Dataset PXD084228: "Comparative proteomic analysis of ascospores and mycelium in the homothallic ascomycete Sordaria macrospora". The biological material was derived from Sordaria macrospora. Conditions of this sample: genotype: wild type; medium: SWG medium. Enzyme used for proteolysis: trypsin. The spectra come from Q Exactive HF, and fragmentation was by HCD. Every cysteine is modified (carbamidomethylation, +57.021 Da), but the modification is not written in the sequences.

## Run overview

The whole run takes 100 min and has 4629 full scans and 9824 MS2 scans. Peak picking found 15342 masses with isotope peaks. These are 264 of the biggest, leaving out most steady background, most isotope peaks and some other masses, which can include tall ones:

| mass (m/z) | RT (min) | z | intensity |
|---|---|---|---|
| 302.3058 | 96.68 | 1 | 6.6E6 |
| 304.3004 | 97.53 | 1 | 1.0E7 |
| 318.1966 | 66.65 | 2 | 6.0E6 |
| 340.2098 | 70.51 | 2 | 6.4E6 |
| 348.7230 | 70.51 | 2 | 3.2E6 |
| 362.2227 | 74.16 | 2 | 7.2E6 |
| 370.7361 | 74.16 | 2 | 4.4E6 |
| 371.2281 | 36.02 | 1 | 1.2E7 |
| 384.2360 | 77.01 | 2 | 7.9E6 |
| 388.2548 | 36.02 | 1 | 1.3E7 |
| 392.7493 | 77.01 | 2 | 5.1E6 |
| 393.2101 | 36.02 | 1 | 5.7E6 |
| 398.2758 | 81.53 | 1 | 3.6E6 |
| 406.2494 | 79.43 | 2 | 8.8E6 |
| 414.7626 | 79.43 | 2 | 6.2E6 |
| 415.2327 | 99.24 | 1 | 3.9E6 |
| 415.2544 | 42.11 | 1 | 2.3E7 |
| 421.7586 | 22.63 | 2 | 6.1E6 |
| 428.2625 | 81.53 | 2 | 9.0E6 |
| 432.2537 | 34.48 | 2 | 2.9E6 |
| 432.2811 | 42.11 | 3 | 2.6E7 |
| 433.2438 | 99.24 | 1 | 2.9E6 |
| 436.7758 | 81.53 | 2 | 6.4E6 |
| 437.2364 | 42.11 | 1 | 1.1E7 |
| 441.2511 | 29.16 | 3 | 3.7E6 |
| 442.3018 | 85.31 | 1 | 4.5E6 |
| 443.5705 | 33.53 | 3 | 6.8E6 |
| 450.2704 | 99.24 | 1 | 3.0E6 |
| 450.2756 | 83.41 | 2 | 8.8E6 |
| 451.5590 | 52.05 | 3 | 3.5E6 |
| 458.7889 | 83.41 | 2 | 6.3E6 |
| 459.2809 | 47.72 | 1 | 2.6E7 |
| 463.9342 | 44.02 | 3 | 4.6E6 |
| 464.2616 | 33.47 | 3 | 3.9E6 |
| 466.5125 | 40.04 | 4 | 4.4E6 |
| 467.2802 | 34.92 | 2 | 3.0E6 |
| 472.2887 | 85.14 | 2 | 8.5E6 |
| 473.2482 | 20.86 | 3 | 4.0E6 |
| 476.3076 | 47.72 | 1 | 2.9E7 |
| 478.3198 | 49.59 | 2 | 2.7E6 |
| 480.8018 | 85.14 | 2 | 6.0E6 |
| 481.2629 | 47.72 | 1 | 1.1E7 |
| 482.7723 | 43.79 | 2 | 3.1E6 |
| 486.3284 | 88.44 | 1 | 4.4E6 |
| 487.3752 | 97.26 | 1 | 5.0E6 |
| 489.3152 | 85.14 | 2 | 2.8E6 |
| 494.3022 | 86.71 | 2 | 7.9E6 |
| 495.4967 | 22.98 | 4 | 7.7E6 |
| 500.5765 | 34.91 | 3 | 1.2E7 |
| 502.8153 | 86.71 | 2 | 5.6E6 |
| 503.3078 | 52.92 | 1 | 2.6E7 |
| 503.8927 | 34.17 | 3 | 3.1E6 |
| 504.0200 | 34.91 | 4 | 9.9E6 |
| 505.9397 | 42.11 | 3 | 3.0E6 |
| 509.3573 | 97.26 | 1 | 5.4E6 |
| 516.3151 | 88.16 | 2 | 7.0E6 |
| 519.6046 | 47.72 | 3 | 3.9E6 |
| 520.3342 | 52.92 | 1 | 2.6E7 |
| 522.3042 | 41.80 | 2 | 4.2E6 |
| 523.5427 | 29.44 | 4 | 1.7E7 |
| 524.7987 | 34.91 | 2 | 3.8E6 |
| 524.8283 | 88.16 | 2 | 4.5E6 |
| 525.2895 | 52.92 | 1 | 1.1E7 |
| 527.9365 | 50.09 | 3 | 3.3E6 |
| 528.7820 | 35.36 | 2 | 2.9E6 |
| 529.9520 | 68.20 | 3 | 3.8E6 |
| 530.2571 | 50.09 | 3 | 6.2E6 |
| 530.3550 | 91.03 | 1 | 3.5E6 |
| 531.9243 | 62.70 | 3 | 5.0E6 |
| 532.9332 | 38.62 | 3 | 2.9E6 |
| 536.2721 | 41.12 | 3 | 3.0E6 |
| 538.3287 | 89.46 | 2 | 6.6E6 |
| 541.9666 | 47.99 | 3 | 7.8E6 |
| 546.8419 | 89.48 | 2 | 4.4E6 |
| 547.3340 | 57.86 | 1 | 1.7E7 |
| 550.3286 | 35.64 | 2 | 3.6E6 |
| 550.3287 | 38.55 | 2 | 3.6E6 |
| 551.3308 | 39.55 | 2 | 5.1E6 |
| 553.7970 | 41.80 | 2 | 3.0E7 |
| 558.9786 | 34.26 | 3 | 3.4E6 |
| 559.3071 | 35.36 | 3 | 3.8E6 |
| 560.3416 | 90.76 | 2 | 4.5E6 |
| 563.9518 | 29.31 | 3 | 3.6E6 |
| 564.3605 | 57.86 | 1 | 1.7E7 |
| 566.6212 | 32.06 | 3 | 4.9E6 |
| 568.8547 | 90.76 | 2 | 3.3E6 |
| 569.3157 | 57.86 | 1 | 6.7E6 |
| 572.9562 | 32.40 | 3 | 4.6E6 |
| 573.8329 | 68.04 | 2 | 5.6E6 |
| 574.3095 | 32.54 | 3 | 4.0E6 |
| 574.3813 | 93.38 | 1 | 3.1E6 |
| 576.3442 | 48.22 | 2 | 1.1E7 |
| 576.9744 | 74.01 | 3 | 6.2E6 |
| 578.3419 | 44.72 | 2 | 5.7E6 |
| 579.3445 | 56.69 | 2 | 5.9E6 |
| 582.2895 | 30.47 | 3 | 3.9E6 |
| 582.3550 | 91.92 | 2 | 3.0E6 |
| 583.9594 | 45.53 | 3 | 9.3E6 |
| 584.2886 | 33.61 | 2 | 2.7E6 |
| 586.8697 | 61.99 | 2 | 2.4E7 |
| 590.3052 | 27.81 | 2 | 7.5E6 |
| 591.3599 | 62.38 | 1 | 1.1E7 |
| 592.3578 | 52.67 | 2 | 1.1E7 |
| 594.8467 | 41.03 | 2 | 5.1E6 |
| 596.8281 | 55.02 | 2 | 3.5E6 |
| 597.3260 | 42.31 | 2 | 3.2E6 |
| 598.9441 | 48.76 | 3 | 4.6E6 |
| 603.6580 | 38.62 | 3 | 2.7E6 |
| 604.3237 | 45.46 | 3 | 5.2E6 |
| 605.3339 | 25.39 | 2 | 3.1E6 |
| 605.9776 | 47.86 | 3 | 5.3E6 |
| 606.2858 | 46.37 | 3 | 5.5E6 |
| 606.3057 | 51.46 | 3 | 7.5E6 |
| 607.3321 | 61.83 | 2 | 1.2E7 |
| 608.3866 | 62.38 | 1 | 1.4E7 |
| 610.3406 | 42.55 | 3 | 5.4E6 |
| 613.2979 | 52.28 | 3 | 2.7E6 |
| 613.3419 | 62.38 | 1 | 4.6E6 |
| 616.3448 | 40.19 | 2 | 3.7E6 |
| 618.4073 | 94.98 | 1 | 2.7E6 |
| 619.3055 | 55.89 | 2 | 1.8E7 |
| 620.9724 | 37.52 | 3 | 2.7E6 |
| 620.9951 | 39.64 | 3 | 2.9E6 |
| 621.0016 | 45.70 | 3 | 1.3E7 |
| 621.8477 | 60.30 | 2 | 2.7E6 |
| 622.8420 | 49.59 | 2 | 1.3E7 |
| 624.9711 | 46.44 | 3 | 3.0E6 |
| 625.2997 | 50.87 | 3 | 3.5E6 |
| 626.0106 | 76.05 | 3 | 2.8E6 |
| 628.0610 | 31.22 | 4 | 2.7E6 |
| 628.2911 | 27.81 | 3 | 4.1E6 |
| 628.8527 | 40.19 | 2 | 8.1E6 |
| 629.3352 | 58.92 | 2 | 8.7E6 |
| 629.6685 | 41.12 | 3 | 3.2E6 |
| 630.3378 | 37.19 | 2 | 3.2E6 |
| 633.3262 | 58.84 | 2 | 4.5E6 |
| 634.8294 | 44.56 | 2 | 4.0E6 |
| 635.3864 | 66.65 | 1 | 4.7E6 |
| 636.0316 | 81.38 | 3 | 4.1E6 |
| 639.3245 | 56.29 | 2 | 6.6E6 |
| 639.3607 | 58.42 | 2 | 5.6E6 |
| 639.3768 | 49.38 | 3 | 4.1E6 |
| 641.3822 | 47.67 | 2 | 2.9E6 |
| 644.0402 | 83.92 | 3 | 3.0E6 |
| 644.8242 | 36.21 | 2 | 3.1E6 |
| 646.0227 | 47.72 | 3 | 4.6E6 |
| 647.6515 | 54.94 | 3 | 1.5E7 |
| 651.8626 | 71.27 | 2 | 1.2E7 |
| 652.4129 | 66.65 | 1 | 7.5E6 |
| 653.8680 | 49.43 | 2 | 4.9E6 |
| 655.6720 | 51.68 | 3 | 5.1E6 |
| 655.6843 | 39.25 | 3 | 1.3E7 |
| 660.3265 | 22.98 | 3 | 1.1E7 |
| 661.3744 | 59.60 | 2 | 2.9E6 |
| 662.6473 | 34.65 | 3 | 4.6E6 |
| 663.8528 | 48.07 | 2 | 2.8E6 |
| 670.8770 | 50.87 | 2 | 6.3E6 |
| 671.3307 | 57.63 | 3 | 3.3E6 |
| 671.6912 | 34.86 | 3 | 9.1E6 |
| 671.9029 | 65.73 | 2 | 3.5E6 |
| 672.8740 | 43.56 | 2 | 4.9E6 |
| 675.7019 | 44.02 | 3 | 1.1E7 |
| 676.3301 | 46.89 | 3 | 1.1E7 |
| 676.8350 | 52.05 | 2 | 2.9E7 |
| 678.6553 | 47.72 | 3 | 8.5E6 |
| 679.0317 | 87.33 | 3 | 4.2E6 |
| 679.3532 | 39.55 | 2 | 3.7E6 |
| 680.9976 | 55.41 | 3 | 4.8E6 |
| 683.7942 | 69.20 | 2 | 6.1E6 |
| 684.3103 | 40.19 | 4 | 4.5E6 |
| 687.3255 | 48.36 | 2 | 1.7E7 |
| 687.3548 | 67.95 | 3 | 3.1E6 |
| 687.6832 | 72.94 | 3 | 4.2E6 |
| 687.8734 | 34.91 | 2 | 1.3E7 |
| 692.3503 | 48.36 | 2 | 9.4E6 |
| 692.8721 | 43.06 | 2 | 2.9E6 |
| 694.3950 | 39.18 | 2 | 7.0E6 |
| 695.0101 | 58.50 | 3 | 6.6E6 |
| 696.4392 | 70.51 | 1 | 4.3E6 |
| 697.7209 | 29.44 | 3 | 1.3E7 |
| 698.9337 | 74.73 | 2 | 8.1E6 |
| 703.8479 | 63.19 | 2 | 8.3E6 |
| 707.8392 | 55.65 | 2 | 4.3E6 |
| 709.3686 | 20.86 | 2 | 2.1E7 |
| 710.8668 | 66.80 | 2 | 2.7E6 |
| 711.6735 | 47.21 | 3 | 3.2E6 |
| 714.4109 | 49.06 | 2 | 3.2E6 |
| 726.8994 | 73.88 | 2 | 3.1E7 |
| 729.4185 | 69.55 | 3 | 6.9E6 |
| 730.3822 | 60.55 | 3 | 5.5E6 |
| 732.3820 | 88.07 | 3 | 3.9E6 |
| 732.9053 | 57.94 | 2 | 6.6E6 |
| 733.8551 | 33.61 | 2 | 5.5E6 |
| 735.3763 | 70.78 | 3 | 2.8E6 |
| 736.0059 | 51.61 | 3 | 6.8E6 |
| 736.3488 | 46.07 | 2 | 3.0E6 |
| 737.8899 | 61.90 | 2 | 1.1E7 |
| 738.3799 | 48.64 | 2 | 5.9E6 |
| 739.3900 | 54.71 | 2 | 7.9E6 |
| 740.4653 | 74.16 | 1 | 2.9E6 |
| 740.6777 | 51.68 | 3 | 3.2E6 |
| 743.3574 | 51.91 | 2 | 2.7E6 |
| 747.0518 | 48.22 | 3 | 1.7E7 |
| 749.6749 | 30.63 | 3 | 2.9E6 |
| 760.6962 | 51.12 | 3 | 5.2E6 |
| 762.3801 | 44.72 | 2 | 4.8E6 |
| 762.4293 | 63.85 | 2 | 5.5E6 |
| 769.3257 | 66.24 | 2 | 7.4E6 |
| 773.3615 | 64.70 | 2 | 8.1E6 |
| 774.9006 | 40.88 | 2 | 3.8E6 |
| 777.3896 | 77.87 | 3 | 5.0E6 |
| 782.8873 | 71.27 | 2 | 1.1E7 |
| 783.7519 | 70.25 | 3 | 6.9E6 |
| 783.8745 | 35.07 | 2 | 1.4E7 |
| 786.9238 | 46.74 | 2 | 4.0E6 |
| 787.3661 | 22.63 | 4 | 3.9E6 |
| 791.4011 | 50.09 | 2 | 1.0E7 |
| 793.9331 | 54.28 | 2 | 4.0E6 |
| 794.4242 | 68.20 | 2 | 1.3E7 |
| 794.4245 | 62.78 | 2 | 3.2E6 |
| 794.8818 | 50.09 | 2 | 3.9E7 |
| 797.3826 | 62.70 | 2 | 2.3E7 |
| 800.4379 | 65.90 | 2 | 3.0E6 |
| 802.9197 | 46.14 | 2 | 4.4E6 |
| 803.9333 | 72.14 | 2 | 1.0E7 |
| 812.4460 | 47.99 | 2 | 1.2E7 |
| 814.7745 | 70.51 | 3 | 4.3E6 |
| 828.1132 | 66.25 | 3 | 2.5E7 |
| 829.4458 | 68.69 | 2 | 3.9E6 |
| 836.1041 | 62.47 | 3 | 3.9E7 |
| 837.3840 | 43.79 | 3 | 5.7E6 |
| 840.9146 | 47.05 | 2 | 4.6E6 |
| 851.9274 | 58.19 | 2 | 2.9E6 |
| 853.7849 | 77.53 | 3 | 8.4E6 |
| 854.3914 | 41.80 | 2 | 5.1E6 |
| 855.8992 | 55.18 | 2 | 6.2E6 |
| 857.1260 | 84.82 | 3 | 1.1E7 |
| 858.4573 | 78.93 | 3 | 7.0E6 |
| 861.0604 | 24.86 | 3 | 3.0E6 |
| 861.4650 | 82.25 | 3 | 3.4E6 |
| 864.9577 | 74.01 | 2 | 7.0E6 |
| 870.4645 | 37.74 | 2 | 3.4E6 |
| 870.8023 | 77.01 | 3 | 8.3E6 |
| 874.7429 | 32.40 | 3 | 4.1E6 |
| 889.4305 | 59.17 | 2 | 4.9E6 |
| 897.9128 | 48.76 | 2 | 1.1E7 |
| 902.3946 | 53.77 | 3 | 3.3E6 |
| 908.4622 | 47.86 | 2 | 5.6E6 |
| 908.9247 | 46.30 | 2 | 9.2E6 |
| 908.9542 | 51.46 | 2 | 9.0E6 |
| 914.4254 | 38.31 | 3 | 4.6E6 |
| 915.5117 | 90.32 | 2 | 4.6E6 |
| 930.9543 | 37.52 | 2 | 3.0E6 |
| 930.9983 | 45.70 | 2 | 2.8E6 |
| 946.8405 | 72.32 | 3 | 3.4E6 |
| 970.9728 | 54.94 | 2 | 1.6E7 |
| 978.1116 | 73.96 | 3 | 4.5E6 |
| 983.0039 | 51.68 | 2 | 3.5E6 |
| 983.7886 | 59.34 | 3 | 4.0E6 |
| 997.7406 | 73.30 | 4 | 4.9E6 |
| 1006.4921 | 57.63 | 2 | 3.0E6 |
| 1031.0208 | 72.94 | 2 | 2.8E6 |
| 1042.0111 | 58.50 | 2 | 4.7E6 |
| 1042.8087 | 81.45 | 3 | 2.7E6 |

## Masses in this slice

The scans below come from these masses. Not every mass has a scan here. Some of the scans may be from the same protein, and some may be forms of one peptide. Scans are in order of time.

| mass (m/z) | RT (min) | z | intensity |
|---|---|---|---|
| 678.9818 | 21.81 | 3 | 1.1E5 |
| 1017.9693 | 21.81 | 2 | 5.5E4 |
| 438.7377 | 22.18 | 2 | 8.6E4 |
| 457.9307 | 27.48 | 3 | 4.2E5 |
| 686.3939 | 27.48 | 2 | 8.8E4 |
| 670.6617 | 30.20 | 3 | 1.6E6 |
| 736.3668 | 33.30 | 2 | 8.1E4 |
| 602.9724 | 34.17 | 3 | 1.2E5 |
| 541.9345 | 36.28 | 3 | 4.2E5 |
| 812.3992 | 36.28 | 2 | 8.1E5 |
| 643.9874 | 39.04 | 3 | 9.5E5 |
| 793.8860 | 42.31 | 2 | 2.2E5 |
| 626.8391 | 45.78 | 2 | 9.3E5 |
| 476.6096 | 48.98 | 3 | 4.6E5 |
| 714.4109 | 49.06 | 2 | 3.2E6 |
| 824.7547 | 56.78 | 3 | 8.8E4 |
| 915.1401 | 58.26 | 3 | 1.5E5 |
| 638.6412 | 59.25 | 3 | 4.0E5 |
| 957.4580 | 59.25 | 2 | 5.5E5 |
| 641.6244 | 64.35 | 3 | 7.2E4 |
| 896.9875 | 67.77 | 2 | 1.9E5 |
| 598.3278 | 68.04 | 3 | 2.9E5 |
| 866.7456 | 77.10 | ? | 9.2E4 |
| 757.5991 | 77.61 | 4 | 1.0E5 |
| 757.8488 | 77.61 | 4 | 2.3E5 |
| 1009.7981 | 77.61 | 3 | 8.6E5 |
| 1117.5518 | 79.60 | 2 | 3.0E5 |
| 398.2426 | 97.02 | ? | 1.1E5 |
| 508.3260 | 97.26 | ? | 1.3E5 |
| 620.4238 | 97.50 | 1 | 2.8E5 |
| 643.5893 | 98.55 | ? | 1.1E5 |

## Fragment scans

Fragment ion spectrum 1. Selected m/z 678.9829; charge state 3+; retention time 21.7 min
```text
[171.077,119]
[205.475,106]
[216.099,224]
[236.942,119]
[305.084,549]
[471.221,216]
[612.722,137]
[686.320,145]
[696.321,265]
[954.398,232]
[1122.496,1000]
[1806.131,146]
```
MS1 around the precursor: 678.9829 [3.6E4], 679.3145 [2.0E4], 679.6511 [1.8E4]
Identified fragments:
696.32,y6+
954.40,y8+
1122.50,y10+
216.10,b2+
686.32,b7+
471.22,int(PSTGQ)
Suggested sequence: TNPSTGQVQPAEEYGEEAK
P(correct): 90%
From: Probable endonuclease LCL3 (SMACR_05033, A0A8S9A2R0)

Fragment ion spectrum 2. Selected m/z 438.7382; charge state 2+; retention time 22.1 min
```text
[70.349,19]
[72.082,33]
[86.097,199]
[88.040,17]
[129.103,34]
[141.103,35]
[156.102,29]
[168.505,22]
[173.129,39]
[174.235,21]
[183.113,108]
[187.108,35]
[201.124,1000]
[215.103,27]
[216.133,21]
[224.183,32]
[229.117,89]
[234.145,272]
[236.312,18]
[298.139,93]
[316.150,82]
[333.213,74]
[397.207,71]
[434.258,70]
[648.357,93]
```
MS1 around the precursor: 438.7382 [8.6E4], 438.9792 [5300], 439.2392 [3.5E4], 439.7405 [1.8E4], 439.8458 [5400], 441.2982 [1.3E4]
Identified fragments:
234.15,y2+
333.21,y3+
434.26,y4+
648.36,y6+
229.12,b2+
129.10,y1-H2O+
216.13,y2-H2O+
88.04,a1+
201.12,a2+
316.15,a3+
187.11,int(VS)
215.10,int(DV)
72.08,Imm-V
86.10,Imm-L/I
Suggested sequence: DLDVTVSK
P(correct): 98%
From: Probable endonuclease LCL3 (SMACR_05033, A0A8S9A2R0)

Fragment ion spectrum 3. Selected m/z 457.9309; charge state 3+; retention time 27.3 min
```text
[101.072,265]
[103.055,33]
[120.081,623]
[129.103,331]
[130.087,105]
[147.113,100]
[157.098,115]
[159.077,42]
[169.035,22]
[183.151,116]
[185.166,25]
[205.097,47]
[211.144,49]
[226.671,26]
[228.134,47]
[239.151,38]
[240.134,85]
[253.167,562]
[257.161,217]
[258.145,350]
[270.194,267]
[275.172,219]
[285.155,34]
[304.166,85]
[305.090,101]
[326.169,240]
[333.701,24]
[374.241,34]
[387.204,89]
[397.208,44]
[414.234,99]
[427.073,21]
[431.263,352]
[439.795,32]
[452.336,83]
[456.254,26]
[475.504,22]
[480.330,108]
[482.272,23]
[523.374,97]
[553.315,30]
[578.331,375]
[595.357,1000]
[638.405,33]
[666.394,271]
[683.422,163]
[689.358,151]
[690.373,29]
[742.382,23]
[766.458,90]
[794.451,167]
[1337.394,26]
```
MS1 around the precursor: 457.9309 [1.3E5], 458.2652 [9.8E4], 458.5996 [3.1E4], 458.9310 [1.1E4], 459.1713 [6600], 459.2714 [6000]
Identified fragments:
147.11,y1+
275.17,y2+
374.24,y3+
431.26,y4+
578.33,y5+
270.19,b2+
480.33,b4+
595.36,b5+
666.39,b6+
333.70,b6++
794.45,b7+
129.10,y1-H2O+
130.09,y1-NH3+
257.16,y2-H2O+
258.15,y2-NH3+
414.23,y4-NH3+
689.36,y6-NH3+
253.17,b2-NH3+
452.34,a4+
766.46,a7+
157.10,int(GV)
183.15,int(PL-CO)
205.10,int(FG)
211.14,int(PL)
228.13,int(VQ)
285.16,int(GVQ)
304.17,int(FGV)
326.17,int(PLD)
397.21,int(PLDA)
482.27,int(RPLD)
101.07,Imm-Q
120.08,Imm-F
Suggested sequence: LRPLDAQFGVQK
P(correct): 99%
From: Probable endonuclease LCL3 (SMACR_05033, A0A8S9A2R0)

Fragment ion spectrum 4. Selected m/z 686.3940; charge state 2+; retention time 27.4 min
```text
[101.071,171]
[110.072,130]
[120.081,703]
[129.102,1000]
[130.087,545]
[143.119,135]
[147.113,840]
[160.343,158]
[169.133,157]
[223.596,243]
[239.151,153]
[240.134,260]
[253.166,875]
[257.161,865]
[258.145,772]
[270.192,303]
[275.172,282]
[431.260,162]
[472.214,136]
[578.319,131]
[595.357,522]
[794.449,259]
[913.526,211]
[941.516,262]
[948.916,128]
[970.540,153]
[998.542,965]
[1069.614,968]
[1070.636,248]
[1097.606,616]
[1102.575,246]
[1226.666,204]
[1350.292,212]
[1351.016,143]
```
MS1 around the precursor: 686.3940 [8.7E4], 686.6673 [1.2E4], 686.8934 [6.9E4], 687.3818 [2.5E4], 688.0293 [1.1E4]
The same neutral mass as scan 3, at another charge and at about the same time. The peaks in common include that scan's b2+, b5+, b7+, y1+, y2+, y4+ and y5+.
Identified fragments:
147.11,y1+
275.17,y2+
431.26,y4+
578.32,y5+
1102.58,y10+
270.19,b2+
595.36,b5+
794.45,b7+
941.52,b8+
998.54,b9+
1097.61,b10+
129.10,y1-H2O+
130.09,y1-NH3+
257.16,y2-H2O+
258.15,y2-NH3+
253.17,b2-NH3+
913.53,a8+
970.54,a9+
1069.61,a10+
101.07,Imm-Q
120.08,Imm-F
Suggested sequence: LRPLDAQFGVQK
P(correct): 99%
From: Probable endonuclease LCL3 (SMACR_05033, A0A8S9A2R0)

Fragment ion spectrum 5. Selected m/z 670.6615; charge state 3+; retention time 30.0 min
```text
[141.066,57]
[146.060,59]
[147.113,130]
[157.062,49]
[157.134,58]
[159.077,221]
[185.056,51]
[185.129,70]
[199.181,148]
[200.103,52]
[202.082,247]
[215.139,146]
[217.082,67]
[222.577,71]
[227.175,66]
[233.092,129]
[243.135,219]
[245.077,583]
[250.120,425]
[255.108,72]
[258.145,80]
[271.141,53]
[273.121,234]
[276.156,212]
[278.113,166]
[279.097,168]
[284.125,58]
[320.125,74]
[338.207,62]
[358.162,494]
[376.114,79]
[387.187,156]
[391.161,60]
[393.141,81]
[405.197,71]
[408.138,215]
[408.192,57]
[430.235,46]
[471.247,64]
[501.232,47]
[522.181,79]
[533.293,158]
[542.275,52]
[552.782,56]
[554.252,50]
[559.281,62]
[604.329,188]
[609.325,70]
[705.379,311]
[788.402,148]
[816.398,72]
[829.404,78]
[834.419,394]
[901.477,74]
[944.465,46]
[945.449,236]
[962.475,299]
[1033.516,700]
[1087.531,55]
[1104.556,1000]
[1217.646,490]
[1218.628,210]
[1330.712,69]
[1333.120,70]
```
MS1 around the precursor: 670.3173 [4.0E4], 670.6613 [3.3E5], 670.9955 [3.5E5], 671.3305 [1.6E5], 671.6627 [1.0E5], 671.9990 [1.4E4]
Identified fragments:
147.11,y1+
276.16,y2+
405.20,y3+
533.29,y4+
604.33,y5+
705.38,y6+
834.42,y7+
962.48,y8+
1033.52,y9+
1104.56,y10+
552.78,y10++
1217.65,y11+
609.33,y11++
1330.71,y12+
159.08,b2+
273.12,b3+
258.15,y2-H2O+
387.19,y3-H2O+
816.40,y7-H2O+
944.47,y8-H2O+
945.45,y8-NH3+
1087.53,y10-NH3+
141.07,b2-H2O+
255.11,b3-H2O+
157.13,int(LA-CO)
185.13,int(LA)
199.18,int(LL-CO)
200.10,int(AQ)
202.08,int(SN)
215.14,int(EL-CO)
217.08,int(DE-CO)
227.18,int(LL)
243.14,int(EL)
245.08,int(DE)
250.12,int(NY-CO)
271.14,int(AAQ)
278.11,int(NY)
279.10,int(YD)
358.16,int(DEL)
393.14,int(NYD)
408.14,int(YDE)
471.25,int(DELL)
522.18,int(NYDE)
Suggested sequence: ASNYDELLAAQETAKEEK
P(correct): 99%
From: Probable endonuclease LCL3 (SMACR_05033, A0A8S9A2R0)

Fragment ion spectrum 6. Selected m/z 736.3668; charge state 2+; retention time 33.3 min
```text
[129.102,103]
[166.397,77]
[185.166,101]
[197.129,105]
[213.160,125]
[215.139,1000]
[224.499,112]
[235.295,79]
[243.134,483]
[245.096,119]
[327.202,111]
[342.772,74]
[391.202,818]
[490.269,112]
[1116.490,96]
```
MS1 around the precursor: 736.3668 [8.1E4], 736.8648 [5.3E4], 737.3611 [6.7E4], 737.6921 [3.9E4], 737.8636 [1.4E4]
Identified fragments:
391.20,y3+
490.27,y4+
1116.49,y10+
243.13,b2+
129.10,y1-H2O+
327.20,y3-CH4SO+
215.14,a2+
197.13,int(VP)
245.10,int(PM(ox))
Suggested sequence: EILSTGYAM(ox)VPM(ox)K
P(correct): 90%
From: Probable endonuclease LCL3 (SMACR_05033, A0A8S9A2R0)

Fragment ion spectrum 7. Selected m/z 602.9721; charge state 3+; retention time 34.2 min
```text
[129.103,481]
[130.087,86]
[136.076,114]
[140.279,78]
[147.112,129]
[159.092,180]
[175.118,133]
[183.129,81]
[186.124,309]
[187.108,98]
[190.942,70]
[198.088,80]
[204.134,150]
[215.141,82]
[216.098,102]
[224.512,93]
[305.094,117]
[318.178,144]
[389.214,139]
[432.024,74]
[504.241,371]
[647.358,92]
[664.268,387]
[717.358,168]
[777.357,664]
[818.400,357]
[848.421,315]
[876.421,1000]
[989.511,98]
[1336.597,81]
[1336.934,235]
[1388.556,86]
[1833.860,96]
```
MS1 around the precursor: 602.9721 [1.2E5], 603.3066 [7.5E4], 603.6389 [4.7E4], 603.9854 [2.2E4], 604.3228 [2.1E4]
Identified fragments:
147.11,y1+
204.13,y2+
318.18,y3+
389.21,y4+
504.24,y5+
717.36,y7+
818.40,y8+
664.27,b5+
777.36,b6+
876.42,b7+
989.51,b8+
129.10,y1-H2O+
130.09,y1-NH3+
186.12,y2-H2O+
187.11,y2-NH3+
848.42,a7+
198.09,int(TN-H2O)
215.14,int(IT)
216.10,int(TN)
136.08,Imm-Y
Suggested sequence: NDYRDIVITNVDANGK
P(correct): 99%
From: Probable endonuclease LCL3 (SMACR_05033, A0A8S9A2R0)

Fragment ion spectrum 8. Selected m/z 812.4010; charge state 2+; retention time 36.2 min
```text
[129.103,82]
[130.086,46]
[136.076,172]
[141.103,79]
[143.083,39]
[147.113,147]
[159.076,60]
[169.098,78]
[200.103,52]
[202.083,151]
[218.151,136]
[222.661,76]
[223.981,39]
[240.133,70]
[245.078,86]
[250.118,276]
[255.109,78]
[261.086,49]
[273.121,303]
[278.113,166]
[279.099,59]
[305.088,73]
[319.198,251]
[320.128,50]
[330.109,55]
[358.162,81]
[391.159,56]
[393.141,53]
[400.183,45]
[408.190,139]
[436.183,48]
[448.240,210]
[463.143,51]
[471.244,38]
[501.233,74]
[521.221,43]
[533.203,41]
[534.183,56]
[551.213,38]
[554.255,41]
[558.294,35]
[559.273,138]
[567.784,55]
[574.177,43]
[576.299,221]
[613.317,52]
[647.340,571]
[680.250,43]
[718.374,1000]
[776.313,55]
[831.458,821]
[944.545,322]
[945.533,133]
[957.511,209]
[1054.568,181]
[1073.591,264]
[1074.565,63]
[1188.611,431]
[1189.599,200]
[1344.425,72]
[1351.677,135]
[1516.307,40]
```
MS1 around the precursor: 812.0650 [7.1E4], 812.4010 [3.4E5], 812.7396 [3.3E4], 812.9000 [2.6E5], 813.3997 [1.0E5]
Compared with scan 5, this peptide measures about 386.18 Da lighter. Shared peaks include that scan's b2+, b3+ and y1+. Moved by the same mass: that scan's y5+ to 218.15 (y2+ here), y6+ to 319.20 (y3+ here), y7+ to 448.24 (y4+ here), y8+ to 576.30 (y5+ here), y9+ to 647.34 (y6+ here).
Identified fragments:
147.11,y1+
218.15,y2+
319.20,y3+
448.24,y4+
576.30,y5+
647.34,y6+
718.37,y7+
831.46,y8+
944.55,y9+
1073.59,y10+
1188.61,y11+
1351.68,y12+
159.08,b2+
273.12,b3+
436.18,b4+
551.21,b5+
680.25,b6+
129.10,y1-H2O+
130.09,y1-NH3+
558.29,y5-H2O+
559.27,y5-NH3+
255.11,b3-H2O+
533.20,b5-H2O+
534.18,b5-NH3+
776.31,b7-NH3+
408.19,a4+
143.08,int(AA)
200.10,int(AQ)
202.08,int(SN)
245.08,int(DE)
250.12,int(NY-CO)
278.11,int(NY)
279.10,int(YD)
358.16,int(DEL)
393.14,int(NYD)
400.18,int(AAQE)
471.24,int(DELL)
136.08,Imm-Y
Suggested sequence: ASNYDELLAAQETAK
P(correct): 99%
From: Probable endonuclease LCL3 (SMACR_05033, A0A8S9A2R0)

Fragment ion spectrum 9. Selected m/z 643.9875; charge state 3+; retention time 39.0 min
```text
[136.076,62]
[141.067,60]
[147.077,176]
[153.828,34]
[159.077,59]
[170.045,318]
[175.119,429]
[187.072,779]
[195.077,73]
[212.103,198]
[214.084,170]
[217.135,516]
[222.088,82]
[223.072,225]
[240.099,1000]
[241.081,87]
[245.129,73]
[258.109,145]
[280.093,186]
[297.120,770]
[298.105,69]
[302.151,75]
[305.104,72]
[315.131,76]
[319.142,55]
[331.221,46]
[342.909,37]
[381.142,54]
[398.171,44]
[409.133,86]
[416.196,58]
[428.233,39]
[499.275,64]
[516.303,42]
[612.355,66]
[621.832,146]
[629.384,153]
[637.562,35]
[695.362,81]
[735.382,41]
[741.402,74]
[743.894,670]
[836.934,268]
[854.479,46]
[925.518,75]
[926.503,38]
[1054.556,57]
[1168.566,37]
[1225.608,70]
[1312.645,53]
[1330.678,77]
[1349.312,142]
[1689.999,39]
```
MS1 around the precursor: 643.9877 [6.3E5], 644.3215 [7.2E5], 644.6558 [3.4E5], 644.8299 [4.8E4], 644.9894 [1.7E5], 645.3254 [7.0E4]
Identified fragments:
175.12,y1+
331.22,y2+
516.30,y4+
629.38,y5+
621.83,y11++
695.36,y12++
743.89,y13++
836.93,y15++
258.11,b2+
315.13,b3+
428.23,y3-NH3+
499.28,y4-NH3+
612.36,y5-NH3+
741.40,y6-NH3+
854.48,y7-NH3+
925.52,y8-NH3+
735.38,y13-NH3++
240.10,b2-H2O+
241.08,b2-NH3+
297.12,b3-H2O+
298.11,b3-NH3+
159.08,int(GE-CO)
187.07,int(GE)
217.14,int(PF-CO)
245.13,int(PF)
302.15,int(PFG)
319.14,int(FGN)
416.20,int(PFGN)
Suggested sequence: EQGEPFGNEALELANRR
P(correct): 99%
From: Probable endonuclease LCL3 (SMACR_05033, A0A8S9A2R0)

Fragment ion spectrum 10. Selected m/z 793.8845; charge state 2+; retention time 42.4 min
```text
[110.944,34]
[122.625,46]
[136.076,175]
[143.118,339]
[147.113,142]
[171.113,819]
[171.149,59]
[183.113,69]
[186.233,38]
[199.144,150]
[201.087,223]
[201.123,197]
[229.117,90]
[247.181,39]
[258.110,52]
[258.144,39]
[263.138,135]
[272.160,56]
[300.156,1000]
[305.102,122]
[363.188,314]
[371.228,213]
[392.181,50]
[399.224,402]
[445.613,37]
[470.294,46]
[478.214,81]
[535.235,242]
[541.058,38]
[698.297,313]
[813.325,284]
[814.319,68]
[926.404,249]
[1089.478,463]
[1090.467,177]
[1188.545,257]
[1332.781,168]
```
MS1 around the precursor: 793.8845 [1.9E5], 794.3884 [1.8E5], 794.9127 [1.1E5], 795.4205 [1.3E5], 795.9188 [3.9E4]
Identified fragments:
147.11,y1+
363.19,y3+
478.21,y4+
535.24,y5+
698.30,y6+
813.33,y7+
926.40,y8+
1089.48,y9+
1188.55,y10+
171.11,b2+
300.16,b3+
399.22,b4+
258.14,y2-H2O+
143.12,a2+
272.16,a3+
371.23,a4+
171.15,int(VV-CO)
199.14,int(VV)
201.09,int(AE)
201.12,int(EV-CO)
229.12,int(EV)
263.14,int(VY)
392.18,int(YID)
136.08,Imm-Y
Suggested sequence: VAEVVYIDYGN(deam)SEK
P(correct): 99%
From: Probable endonuclease LCL3 (SMACR_05033, A0A8S9A2R0)

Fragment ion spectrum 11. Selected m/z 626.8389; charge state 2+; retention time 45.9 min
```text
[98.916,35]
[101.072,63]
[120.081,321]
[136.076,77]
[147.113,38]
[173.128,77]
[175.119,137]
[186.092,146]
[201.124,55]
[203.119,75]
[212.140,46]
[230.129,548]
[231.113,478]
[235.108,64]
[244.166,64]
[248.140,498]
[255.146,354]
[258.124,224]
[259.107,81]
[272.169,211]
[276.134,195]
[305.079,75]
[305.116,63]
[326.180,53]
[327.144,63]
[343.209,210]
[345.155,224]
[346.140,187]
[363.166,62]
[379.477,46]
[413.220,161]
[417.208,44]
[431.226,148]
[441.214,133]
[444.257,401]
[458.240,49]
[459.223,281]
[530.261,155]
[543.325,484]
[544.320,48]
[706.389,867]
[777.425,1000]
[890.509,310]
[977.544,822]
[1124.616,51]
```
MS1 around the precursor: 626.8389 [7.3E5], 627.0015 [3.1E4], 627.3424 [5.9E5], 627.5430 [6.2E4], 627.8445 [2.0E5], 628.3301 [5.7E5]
Identified fragments:
175.12,y1+
272.17,y2+
343.21,y3+
444.26,y4+
543.33,y5+
706.39,y6+
777.43,y7+
890.51,y8+
977.54,y9+
1124.62,y10+
276.13,b2+
363.17,b3+
255.15,y2-NH3+
326.18,y3-NH3+
258.12,b2-H2O+
259.11,b2-NH3+
345.16,b3-H2O+
346.14,b3-NH3+
458.24,b4-H2O+
459.22,b4-NH3+
530.26,b5-NH3+
101.07,a1+
248.14,a2+
173.13,int(SL-CO)
201.12,int(SL)
235.11,int(FS)
120.08,Imm-F
136.08,Imm-Y
Suggested sequence: QFSLAYVTAPR
P(correct): 99%
From: Probable endonuclease LCL3 (SMACR_05033, A0A8S9A2R0)

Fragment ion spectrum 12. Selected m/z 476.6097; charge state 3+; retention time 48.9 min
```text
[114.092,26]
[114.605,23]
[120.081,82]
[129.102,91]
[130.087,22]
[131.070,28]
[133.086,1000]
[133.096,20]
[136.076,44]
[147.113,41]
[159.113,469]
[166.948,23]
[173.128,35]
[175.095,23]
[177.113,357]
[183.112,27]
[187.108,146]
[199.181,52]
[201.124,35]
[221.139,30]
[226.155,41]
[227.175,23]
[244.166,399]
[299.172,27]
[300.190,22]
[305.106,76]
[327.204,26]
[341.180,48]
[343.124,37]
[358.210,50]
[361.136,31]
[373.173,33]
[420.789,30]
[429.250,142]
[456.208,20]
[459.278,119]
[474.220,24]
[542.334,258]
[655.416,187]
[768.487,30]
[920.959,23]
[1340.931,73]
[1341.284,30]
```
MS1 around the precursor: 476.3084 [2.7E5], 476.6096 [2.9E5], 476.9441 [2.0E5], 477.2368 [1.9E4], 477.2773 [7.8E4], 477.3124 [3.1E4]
Identified fragments:
147.11,y1+
244.17,y2+
358.21,y3+
429.25,y4+
542.33,y5+
655.42,y6+
187.11,b2+
300.19,b3+
129.10,y1-H2O+
130.09,y1-NH3+
226.16,y2-H2O+
341.18,y3-NH3+
159.11,a2+
173.13,int(LS-CO)
183.11,int(LS-H2O)
199.18,int(LI-CO)
201.12,int(LS)
227.18,int(LI)
299.17,int(LAN)
361.14,int(SGDT)
373.17,int(LSGD)
Suggested sequence: SVLSGDTLILANPK
P(correct): 99%
From: Probable endonuclease LCL3 (SMACR_05033, A0A8S9A2R0)

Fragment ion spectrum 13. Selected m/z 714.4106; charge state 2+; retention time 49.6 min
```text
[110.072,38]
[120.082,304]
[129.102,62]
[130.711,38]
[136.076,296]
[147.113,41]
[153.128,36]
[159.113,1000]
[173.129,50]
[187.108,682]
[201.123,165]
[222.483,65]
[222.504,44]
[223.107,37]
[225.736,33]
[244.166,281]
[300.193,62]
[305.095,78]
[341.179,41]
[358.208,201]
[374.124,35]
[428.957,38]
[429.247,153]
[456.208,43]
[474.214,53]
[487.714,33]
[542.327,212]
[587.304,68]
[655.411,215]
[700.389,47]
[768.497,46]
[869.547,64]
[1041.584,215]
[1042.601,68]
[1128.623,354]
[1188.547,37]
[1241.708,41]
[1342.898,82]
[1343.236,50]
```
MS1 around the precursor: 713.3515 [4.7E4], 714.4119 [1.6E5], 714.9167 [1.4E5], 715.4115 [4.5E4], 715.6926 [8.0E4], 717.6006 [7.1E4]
The same neutral mass as scan 12, at another charge. Recurring here: that scan's b2+, b3+, y1+, y2+, y3+, y4+, y5+ and y6+.
Identified fragments:
147.11,y1+
244.17,y2+
358.21,y3+
429.25,y4+
542.33,y5+
655.41,y6+
768.50,y7+
869.55,y8+
1041.58,y10+
1128.62,y11+
1241.71,y12+
187.11,b2+
300.19,b3+
129.10,y1-H2O+
341.18,y3-NH3+
159.11,a2+
173.13,int(LS-CO)
201.12,int(LS)
Suggested sequence: SVLSGDTLILANPK
P(correct): 99%
From: Probable endonuclease LCL3 (SMACR_05033, A0A8S9A2R0)

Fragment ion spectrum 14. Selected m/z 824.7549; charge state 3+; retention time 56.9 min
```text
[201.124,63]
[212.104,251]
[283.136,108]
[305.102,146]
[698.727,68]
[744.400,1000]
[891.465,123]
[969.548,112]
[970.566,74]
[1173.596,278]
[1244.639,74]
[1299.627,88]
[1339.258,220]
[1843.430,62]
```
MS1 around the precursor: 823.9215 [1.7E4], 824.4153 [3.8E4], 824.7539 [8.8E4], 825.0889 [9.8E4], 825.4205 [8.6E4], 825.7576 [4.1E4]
Identified fragments:
744.40,y8+
891.47,y9+
1173.60,y12+
1244.64,y13+
1299.63,b12+
201.12,int(LS)
212.10,int(PN)
Suggested sequence: LENELSTIQAEAPNAFPSGASVAR
P(correct): 60%
Other contenders: something unlisted [40%]
From: Protein CASP (SMACR_04463, A0A8S9A133), if the peptide is right

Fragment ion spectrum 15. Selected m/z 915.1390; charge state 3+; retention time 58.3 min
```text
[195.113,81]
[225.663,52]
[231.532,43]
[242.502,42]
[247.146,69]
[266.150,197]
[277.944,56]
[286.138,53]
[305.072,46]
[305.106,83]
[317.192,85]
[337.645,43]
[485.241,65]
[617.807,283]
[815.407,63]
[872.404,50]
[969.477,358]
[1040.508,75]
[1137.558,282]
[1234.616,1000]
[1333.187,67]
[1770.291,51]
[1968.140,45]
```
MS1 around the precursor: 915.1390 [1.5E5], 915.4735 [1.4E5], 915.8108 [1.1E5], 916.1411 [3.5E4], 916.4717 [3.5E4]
Identified fragments:
317.19,y3+
815.41,y8+
969.48,y10+
485.24,y10++
1040.51,y11+
1137.56,y12+
1234.62,y13+
617.81,y13++
286.14,b3+
195.11,int(PP)
266.15,int(PPA)
Suggested sequence: GLDLNSAGPSIGTAGVVPPAPGPQASDAAR
P(correct): 60%
Other contenders: something unlisted [40%]
From: Ysc84 actin-binding domain-containing protein (SMACR_08560, A0A8S9A4L9), if the peptide is right

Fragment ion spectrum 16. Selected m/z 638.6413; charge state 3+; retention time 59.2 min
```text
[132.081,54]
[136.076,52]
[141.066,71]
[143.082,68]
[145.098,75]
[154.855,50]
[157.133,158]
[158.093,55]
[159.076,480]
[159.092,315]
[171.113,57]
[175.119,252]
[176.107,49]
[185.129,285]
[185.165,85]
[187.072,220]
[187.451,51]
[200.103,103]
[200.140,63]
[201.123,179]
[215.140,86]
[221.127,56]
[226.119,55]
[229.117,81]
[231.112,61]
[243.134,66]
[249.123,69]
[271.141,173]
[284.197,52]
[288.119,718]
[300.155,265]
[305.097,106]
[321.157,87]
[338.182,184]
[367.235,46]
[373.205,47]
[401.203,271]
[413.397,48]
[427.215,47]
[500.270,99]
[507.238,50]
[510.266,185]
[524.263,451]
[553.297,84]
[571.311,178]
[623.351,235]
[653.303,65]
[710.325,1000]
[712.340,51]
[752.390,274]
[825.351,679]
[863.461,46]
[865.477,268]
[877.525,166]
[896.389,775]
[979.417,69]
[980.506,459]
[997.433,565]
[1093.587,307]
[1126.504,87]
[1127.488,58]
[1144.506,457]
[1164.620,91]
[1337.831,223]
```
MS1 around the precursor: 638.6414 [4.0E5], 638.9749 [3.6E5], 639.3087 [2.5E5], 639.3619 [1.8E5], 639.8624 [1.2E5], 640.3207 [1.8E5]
Identified fragments:
175.12,y1+
338.18,y2+
524.26,y3+
653.30,y4+
710.33,y5+
825.35,y6+
896.39,y7+
997.43,y8+
1144.51,y9+
159.08,b2+
288.12,b3+
401.20,b4+
500.27,b5+
571.31,b6+
158.09,y1-NH3+
321.16,y2-NH3+
507.24,y3-NH3+
1126.50,y9-H2O+
1127.49,y9-NH3+
141.07,b2-H2O+
553.30,b6-H2O+
752.39,b8-H2O+
373.21,a4+
143.08,int(AA)
171.11,int(VA)
187.07,int(GE)
200.10,int(AQ)
215.14,int(EL-CO)
221.13,int(FT-CO)
231.11,int(FT-H2O)
243.13,int(EL)
249.12,int(FT)
271.14,int(AAQ)
284.20,int(LVA)
300.16,int(GEL)
136.08,Imm-Y
159.09,Imm-W
Suggested sequence: TGELVAAQFTADGEWYR
P(correct): 99%
From: Probable endonuclease LCL3 (SMACR_05033, A0A8S9A2R0)
Looks chimeric with: LALDLEIATYR (2+, m/z 639.36): b2+ 185.13, y4+ 510.27, y5+ 623.35, y7+ 865.48, y8+ 980.51, y9+ 1093.59, y10+ 1164.62

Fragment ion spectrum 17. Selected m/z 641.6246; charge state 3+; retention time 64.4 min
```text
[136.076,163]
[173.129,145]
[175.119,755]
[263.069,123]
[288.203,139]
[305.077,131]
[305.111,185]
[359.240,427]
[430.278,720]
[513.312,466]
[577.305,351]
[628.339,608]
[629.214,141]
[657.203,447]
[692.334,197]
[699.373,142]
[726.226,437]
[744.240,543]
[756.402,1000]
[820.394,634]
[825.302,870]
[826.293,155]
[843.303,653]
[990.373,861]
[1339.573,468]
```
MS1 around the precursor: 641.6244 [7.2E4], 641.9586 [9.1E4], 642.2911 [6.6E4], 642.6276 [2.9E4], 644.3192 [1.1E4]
Identified fragments:
175.12,y1+
288.20,y2+
359.24,y3+
430.28,y4+
577.31,y5+
692.33,y6+
820.39,y8+
657.20,b5+
744.24,b6+
843.30,b7+
990.37,b8+
513.31,y5-CH4SO+
628.34,y6-CH4SO+
699.37,y7-CH4SO+
726.23,b6-H2O+
825.30,b7-H2O+
826.29,b7-NH3+
629.21,a5+
263.07,int(DM(ox))
Suggested sequence: CN(-nh3)DFHSVFLGADM(ox)AALR
P(correct): 70%
Other contenders: something unlisted [30%]
From: Probable endonuclease LCL3 (SMACR_05033, A0A8S9A2R0), if the peptide is right

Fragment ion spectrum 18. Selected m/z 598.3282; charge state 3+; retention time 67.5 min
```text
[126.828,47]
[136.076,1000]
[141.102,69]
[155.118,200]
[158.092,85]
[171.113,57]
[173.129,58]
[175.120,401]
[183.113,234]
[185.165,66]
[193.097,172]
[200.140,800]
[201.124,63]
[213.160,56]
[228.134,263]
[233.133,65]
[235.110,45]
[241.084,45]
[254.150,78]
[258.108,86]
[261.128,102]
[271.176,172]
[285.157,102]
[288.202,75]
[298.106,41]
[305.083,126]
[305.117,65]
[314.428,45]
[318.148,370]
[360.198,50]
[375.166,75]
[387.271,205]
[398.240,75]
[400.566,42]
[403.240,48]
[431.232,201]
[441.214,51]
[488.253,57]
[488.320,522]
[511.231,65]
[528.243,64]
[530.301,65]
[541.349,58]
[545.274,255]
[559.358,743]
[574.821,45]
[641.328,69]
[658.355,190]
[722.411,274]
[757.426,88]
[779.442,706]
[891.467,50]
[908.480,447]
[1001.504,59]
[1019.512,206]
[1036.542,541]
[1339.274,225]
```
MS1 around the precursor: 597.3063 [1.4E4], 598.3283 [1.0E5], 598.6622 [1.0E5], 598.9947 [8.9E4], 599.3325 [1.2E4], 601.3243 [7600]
Identified fragments:
175.12,y1+
288.20,y2+
387.27,y3+
488.32,y4+
559.36,y5+
722.41,y6+
779.44,y7+
908.48,y8+
1036.54,y9+
228.13,b2+
285.16,b3+
398.24,b4+
545.27,b5+
658.36,b6+
757.43,b7+
158.09,y1-NH3+
271.18,y2-NH3+
541.35,y5-H2O+
891.47,y8-NH3+
1019.51,y9-NH3+
528.24,b5-NH3+
641.33,b6-NH3+
200.14,a2+
171.11,int(IG)
173.13,int(TV-CO)
183.11,int(TV-H2O)
185.17,int(LV-CO)
201.12,int(TV)
213.16,int(LV)
233.13,int(LM(ox)-CO)
235.11,int(YA)
258.11,int(QE)
261.13,int(LM(ox))
318.15,int(GLM(ox))
360.20,int(M(ox)LV)
431.23,int(IGLM(ox))
488.25,int(M(ox)LVQ)
136.08,Imm-Y
Suggested sequence: NIGLM(ox)LVQEGYATVIR
P(correct): 99%
From: Probable endonuclease LCL3 (SMACR_05033, A0A8S9A2R0)

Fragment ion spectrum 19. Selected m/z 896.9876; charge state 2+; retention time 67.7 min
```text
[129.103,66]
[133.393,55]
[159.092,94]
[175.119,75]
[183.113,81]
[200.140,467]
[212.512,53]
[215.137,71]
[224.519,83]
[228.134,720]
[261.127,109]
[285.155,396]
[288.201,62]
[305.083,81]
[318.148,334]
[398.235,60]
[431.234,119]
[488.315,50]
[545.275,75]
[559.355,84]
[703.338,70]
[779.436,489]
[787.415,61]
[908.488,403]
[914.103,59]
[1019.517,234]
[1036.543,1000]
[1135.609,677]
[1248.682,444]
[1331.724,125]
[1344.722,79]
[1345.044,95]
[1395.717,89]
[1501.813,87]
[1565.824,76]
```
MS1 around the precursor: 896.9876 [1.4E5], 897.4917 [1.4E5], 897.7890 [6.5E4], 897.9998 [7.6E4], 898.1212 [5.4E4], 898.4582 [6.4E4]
The same neutral mass as scan 18, in a different charge state and at about the same time. The peaks in common include that scan's b5+, y1+, y2+, y4+, y5+, y7+, y8+ and y9+.
Identified fragments:
175.12,y1+
288.20,y2+
488.32,y4+
559.36,y5+
779.44,y7+
908.49,y8+
1036.54,y9+
1135.61,y10+
1248.68,y11+
1395.72,y12+
1565.82,y14+
228.13,b2+
285.16,b3+
398.24,b4+
545.28,b5+
1019.52,y9-NH3+
1331.72,y12-CH4SO+
200.14,a2+
261.13,int(LM(ox))
318.15,int(GLM(ox))
431.23,int(IGLM(ox))
Suggested sequence: NIGLM(ox)LVQEGYATVIR
P(correct): 99%
From: Probable endonuclease LCL3 (SMACR_05033, A0A8S9A2R0)

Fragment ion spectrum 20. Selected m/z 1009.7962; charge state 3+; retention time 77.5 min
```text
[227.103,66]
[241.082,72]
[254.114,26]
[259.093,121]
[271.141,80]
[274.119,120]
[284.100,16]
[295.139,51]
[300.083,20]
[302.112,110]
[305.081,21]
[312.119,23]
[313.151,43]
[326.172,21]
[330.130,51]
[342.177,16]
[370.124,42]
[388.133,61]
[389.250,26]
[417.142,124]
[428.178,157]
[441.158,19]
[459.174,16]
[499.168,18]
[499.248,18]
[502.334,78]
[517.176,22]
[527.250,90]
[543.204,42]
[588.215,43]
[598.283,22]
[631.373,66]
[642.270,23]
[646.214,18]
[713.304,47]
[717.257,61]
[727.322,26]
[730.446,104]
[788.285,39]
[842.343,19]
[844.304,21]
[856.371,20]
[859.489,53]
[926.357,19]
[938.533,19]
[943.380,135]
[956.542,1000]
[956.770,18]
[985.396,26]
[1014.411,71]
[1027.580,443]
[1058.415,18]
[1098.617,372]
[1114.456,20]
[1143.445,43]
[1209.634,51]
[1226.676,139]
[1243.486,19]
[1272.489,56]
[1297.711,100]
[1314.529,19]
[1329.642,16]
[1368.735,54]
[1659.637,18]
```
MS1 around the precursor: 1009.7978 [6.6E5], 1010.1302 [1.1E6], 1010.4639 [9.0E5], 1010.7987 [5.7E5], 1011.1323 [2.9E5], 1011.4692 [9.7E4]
Identified fragments:
389.25,y3+
502.33,y4+
631.37,y5+
730.45,y6+
859.49,y7+
956.54,y8+
1027.58,y9+
1098.62,y10+
1226.68,y11+
1297.71,y12+
1368.74,y13+
302.11,b2+
417.14,b3+
844.30,b7+
943.38,b8+
1014.41,b9+
1143.45,b10+
1272.49,b11+
1659.64,b14+
938.53,y8-H2O+
1209.63,y11-NH3+
284.10,b2-H2O+
926.36,b8-NH3+
274.12,a2+
227.10,int(PE)
241.08,int(EE-H2O)
259.09,int(EE)
271.14,int(AAQ)
295.14,int(PSQ-H2O)
312.12,int(AEE-H2O)
313.15,int(PSQ)
326.17,int(PEV)
330.13,int(AEE)
342.18,int(AAQA)
370.12,int(EEE-H2O)
388.13,int(EEE)
428.18,int(DPSQ)
459.17,int(AEEE)
517.18,int(EEEE)
598.28,int(PSQDVA)
Suggested sequence: DWDPSQDVAEEEEEAAQAAPEVELTIR
P(correct): 99%
From: Probable endonuclease LCL3 (SMACR_05033, A0A8S9A2R0)

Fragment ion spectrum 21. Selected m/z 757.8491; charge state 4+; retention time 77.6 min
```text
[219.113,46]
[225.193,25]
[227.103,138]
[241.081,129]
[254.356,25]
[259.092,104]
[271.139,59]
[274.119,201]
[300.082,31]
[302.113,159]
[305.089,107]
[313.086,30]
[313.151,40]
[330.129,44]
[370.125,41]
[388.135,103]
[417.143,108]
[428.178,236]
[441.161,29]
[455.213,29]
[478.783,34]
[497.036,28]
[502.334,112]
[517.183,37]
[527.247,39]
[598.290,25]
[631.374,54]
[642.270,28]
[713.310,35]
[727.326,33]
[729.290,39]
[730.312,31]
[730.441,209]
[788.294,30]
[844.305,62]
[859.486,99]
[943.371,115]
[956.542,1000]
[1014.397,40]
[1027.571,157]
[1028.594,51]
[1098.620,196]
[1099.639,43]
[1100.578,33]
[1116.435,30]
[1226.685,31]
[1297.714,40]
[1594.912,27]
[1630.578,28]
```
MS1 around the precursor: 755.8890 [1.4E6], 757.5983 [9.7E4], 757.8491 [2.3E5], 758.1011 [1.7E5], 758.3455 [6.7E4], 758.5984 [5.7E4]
Identified fragments:
502.33,y4+
631.37,y5+
730.44,y6+
859.49,y7+
956.54,y8+
478.78,y8++
1027.57,y9+
1098.62,y10+
1226.69,y11+
1297.71,y12+
302.11,b2+
417.14,b3+
729.29,b6+
844.31,b7+
943.37,b8+
1014.40,b9+
274.12,a2+
227.10,int(PE)
241.08,int(EE-H2O)
259.09,int(EE)
271.14,int(AAQ)
313.15,int(PSQ)
330.13,int(AEE)
370.13,int(EEE-H2O)
388.14,int(EEE)
428.18,int(DPSQ)
455.21,int(PEVE)
527.25,int(PSQDV)
Suggested sequence: DWDPSQDVAEEEEEAAQAAPEVELTIR via the M+1 peak
P(correct): 98%
From: Probable endonuclease LCL3 (SMACR_05033, A0A8S9A2R0)

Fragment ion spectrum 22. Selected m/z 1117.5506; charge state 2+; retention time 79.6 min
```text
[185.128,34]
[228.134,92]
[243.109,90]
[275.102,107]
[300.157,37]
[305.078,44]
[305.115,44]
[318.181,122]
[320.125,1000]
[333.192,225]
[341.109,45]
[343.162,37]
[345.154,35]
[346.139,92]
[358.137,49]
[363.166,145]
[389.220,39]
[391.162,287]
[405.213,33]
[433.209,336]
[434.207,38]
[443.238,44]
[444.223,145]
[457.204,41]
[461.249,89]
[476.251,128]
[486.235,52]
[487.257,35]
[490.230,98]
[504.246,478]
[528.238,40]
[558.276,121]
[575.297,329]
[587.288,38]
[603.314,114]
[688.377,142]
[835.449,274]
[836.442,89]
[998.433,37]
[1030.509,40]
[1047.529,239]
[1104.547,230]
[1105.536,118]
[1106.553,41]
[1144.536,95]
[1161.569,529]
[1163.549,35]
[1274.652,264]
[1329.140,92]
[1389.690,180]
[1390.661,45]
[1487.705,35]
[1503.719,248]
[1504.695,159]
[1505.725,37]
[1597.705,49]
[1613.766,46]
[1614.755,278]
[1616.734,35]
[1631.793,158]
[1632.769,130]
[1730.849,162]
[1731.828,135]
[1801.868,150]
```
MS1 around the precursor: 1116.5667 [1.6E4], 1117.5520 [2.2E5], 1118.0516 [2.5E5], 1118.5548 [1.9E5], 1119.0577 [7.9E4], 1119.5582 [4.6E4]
Identified fragments:
333.19,y2+
461.25,y3+
575.30,y4+
688.38,y5+
835.45,y6+
1047.53,y8+
1104.55,y9+
1161.57,y10+
1274.65,y11+
1389.69,y12+
1503.72,y13+
1631.79,y14+
1730.85,y15+
1801.87,y16+
320.13,b3+
433.21,b4+
504.25,b5+
603.31,b6+
443.24,y3-H2O+
444.22,y3-NH3+
558.28,y4-NH3+
1030.51,y8-NH3+
1144.54,y10-NH3+
1613.77,y14-H2O+
1614.76,y14-NH3+
486.24,b5-H2O+
405.21,a4+
476.25,a5+
185.13,int(IA)
228.13,int(VQ)
243.11,int(QN)
318.18,int(GFI)
343.16,int(NDL)
358.14,int(QND)
389.22,int(GFIA)
457.20,int(VQND)
490.23,int(DFLN)
Suggested sequence: DGFIAVQNDLGGPDFLNQWK
P(correct): 99%
From: Probable endonuclease LCL3 (SMACR_05033, A0A8S9A2R0)

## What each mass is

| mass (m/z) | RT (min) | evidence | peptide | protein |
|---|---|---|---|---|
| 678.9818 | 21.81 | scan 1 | TNPSTGQVQPAEEYGEEAK | Probable endonuclease LCL3 (A0A8S9A2R0) |
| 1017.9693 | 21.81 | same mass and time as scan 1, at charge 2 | TNPSTGQVQPAEEYGEEAK | Probable endonuclease LCL3 (A0A8S9A2R0) |
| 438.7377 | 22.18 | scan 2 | DLDVTVSK | Probable endonuclease LCL3 (A0A8S9A2R0) |
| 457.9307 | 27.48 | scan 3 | LRPLDAQFGVQK | Probable endonuclease LCL3 (A0A8S9A2R0) |
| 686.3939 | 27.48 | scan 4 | LRPLDAQFGVQK | Probable endonuclease LCL3 (A0A8S9A2R0) |
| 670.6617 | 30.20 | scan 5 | ASNYDELLAAQETAKEEK | Probable endonuclease LCL3 (A0A8S9A2R0) |
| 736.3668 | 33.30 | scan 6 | EILSTGYAM(ox)VPM(ox)K | Probable endonuclease LCL3 (A0A8S9A2R0) |
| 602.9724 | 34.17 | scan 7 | NDYRDIVITNVDANGK | Probable endonuclease LCL3 (A0A8S9A2R0) |
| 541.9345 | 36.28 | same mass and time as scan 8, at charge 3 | ASNYDELLAAQETAK | Probable endonuclease LCL3 (A0A8S9A2R0) |
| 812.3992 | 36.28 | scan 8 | ASNYDELLAAQETAK | Probable endonuclease LCL3 (A0A8S9A2R0) |
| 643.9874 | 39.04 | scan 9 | EQGEPFGNEALELANRR | Probable endonuclease LCL3 (A0A8S9A2R0) |
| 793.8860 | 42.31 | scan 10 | VAEVVYIDYGN(deam)SEK | Probable endonuclease LCL3 (A0A8S9A2R0) |
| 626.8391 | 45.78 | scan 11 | QFSLAYVTAPR | Probable endonuclease LCL3 (A0A8S9A2R0) |
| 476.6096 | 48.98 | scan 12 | SVLSGDTLILANPK | Probable endonuclease LCL3 (A0A8S9A2R0) |
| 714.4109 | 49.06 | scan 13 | SVLSGDTLILANPK | Probable endonuclease LCL3 (A0A8S9A2R0) |
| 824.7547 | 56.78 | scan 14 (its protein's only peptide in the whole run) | LENELSTIQAEAPNAFPSGASVAR (uncertain) | Protein CASP (A0A8S9A133), if the peptide is right (rests on one peptide) |
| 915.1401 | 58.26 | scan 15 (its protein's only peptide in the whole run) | GLDLNSAGPSIGTAGVVPPAPGPQASDAAR (uncertain) | Ysc84 actin-binding domain-containing protein (A0A8S9A4L9), if the peptide is right (rests on one peptide) |
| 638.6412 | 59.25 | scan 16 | TGELVAAQFTADGEWYR | Probable endonuclease LCL3 (A0A8S9A2R0) |
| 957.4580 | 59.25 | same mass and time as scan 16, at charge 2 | TGELVAAQFTADGEWYR | Probable endonuclease LCL3 (A0A8S9A2R0) |
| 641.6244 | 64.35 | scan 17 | CN(-nh3)DFHSVFLGADM(ox)AALR (uncertain) | Probable endonuclease LCL3 (A0A8S9A2R0), if the peptide is right |
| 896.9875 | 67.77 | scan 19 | NIGLM(ox)LVQEGYATVIR | Probable endonuclease LCL3 (A0A8S9A2R0) |
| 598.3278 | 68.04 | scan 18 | NIGLM(ox)LVQEGYATVIR | Probable endonuclease LCL3 (A0A8S9A2R0) |
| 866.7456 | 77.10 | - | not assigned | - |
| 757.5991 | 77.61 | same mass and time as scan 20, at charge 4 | DWDPSQDVAEEEEEAAQAAPEVELTIR | Probable endonuclease LCL3 (A0A8S9A2R0) |
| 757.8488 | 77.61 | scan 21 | DWDPSQDVAEEEEEAAQAAPEVELTIR via the M+1 peak | Probable endonuclease LCL3 (A0A8S9A2R0) |
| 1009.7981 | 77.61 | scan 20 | DWDPSQDVAEEEEEAAQAAPEVELTIR | Probable endonuclease LCL3 (A0A8S9A2R0) |
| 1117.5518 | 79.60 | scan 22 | DGFIAVQNDLGGPDFLNQWK | Probable endonuclease LCL3 (A0A8S9A2R0) |
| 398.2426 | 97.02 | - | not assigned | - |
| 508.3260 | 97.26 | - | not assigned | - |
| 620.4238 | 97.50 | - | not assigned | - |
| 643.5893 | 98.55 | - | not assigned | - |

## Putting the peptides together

- Scans 1, 2, 3, 4, 5, 6, 7, 8, 9, 10, 11, 12, 13, 16, 18, 19, 20, 21 and 22: 15 peptides of Probable endonuclease LCL3 (SMACR_05033, A0A8S9A2R0). These scans cover residues 10-23, 30-40, 143-162, 208-226, 317-324, 406-421, 430-447, 526-542, 615-641, 645-660, 699-715, 727-740, 746-757 and 829-841 of its 881 residues. Scan 17 may belong here too.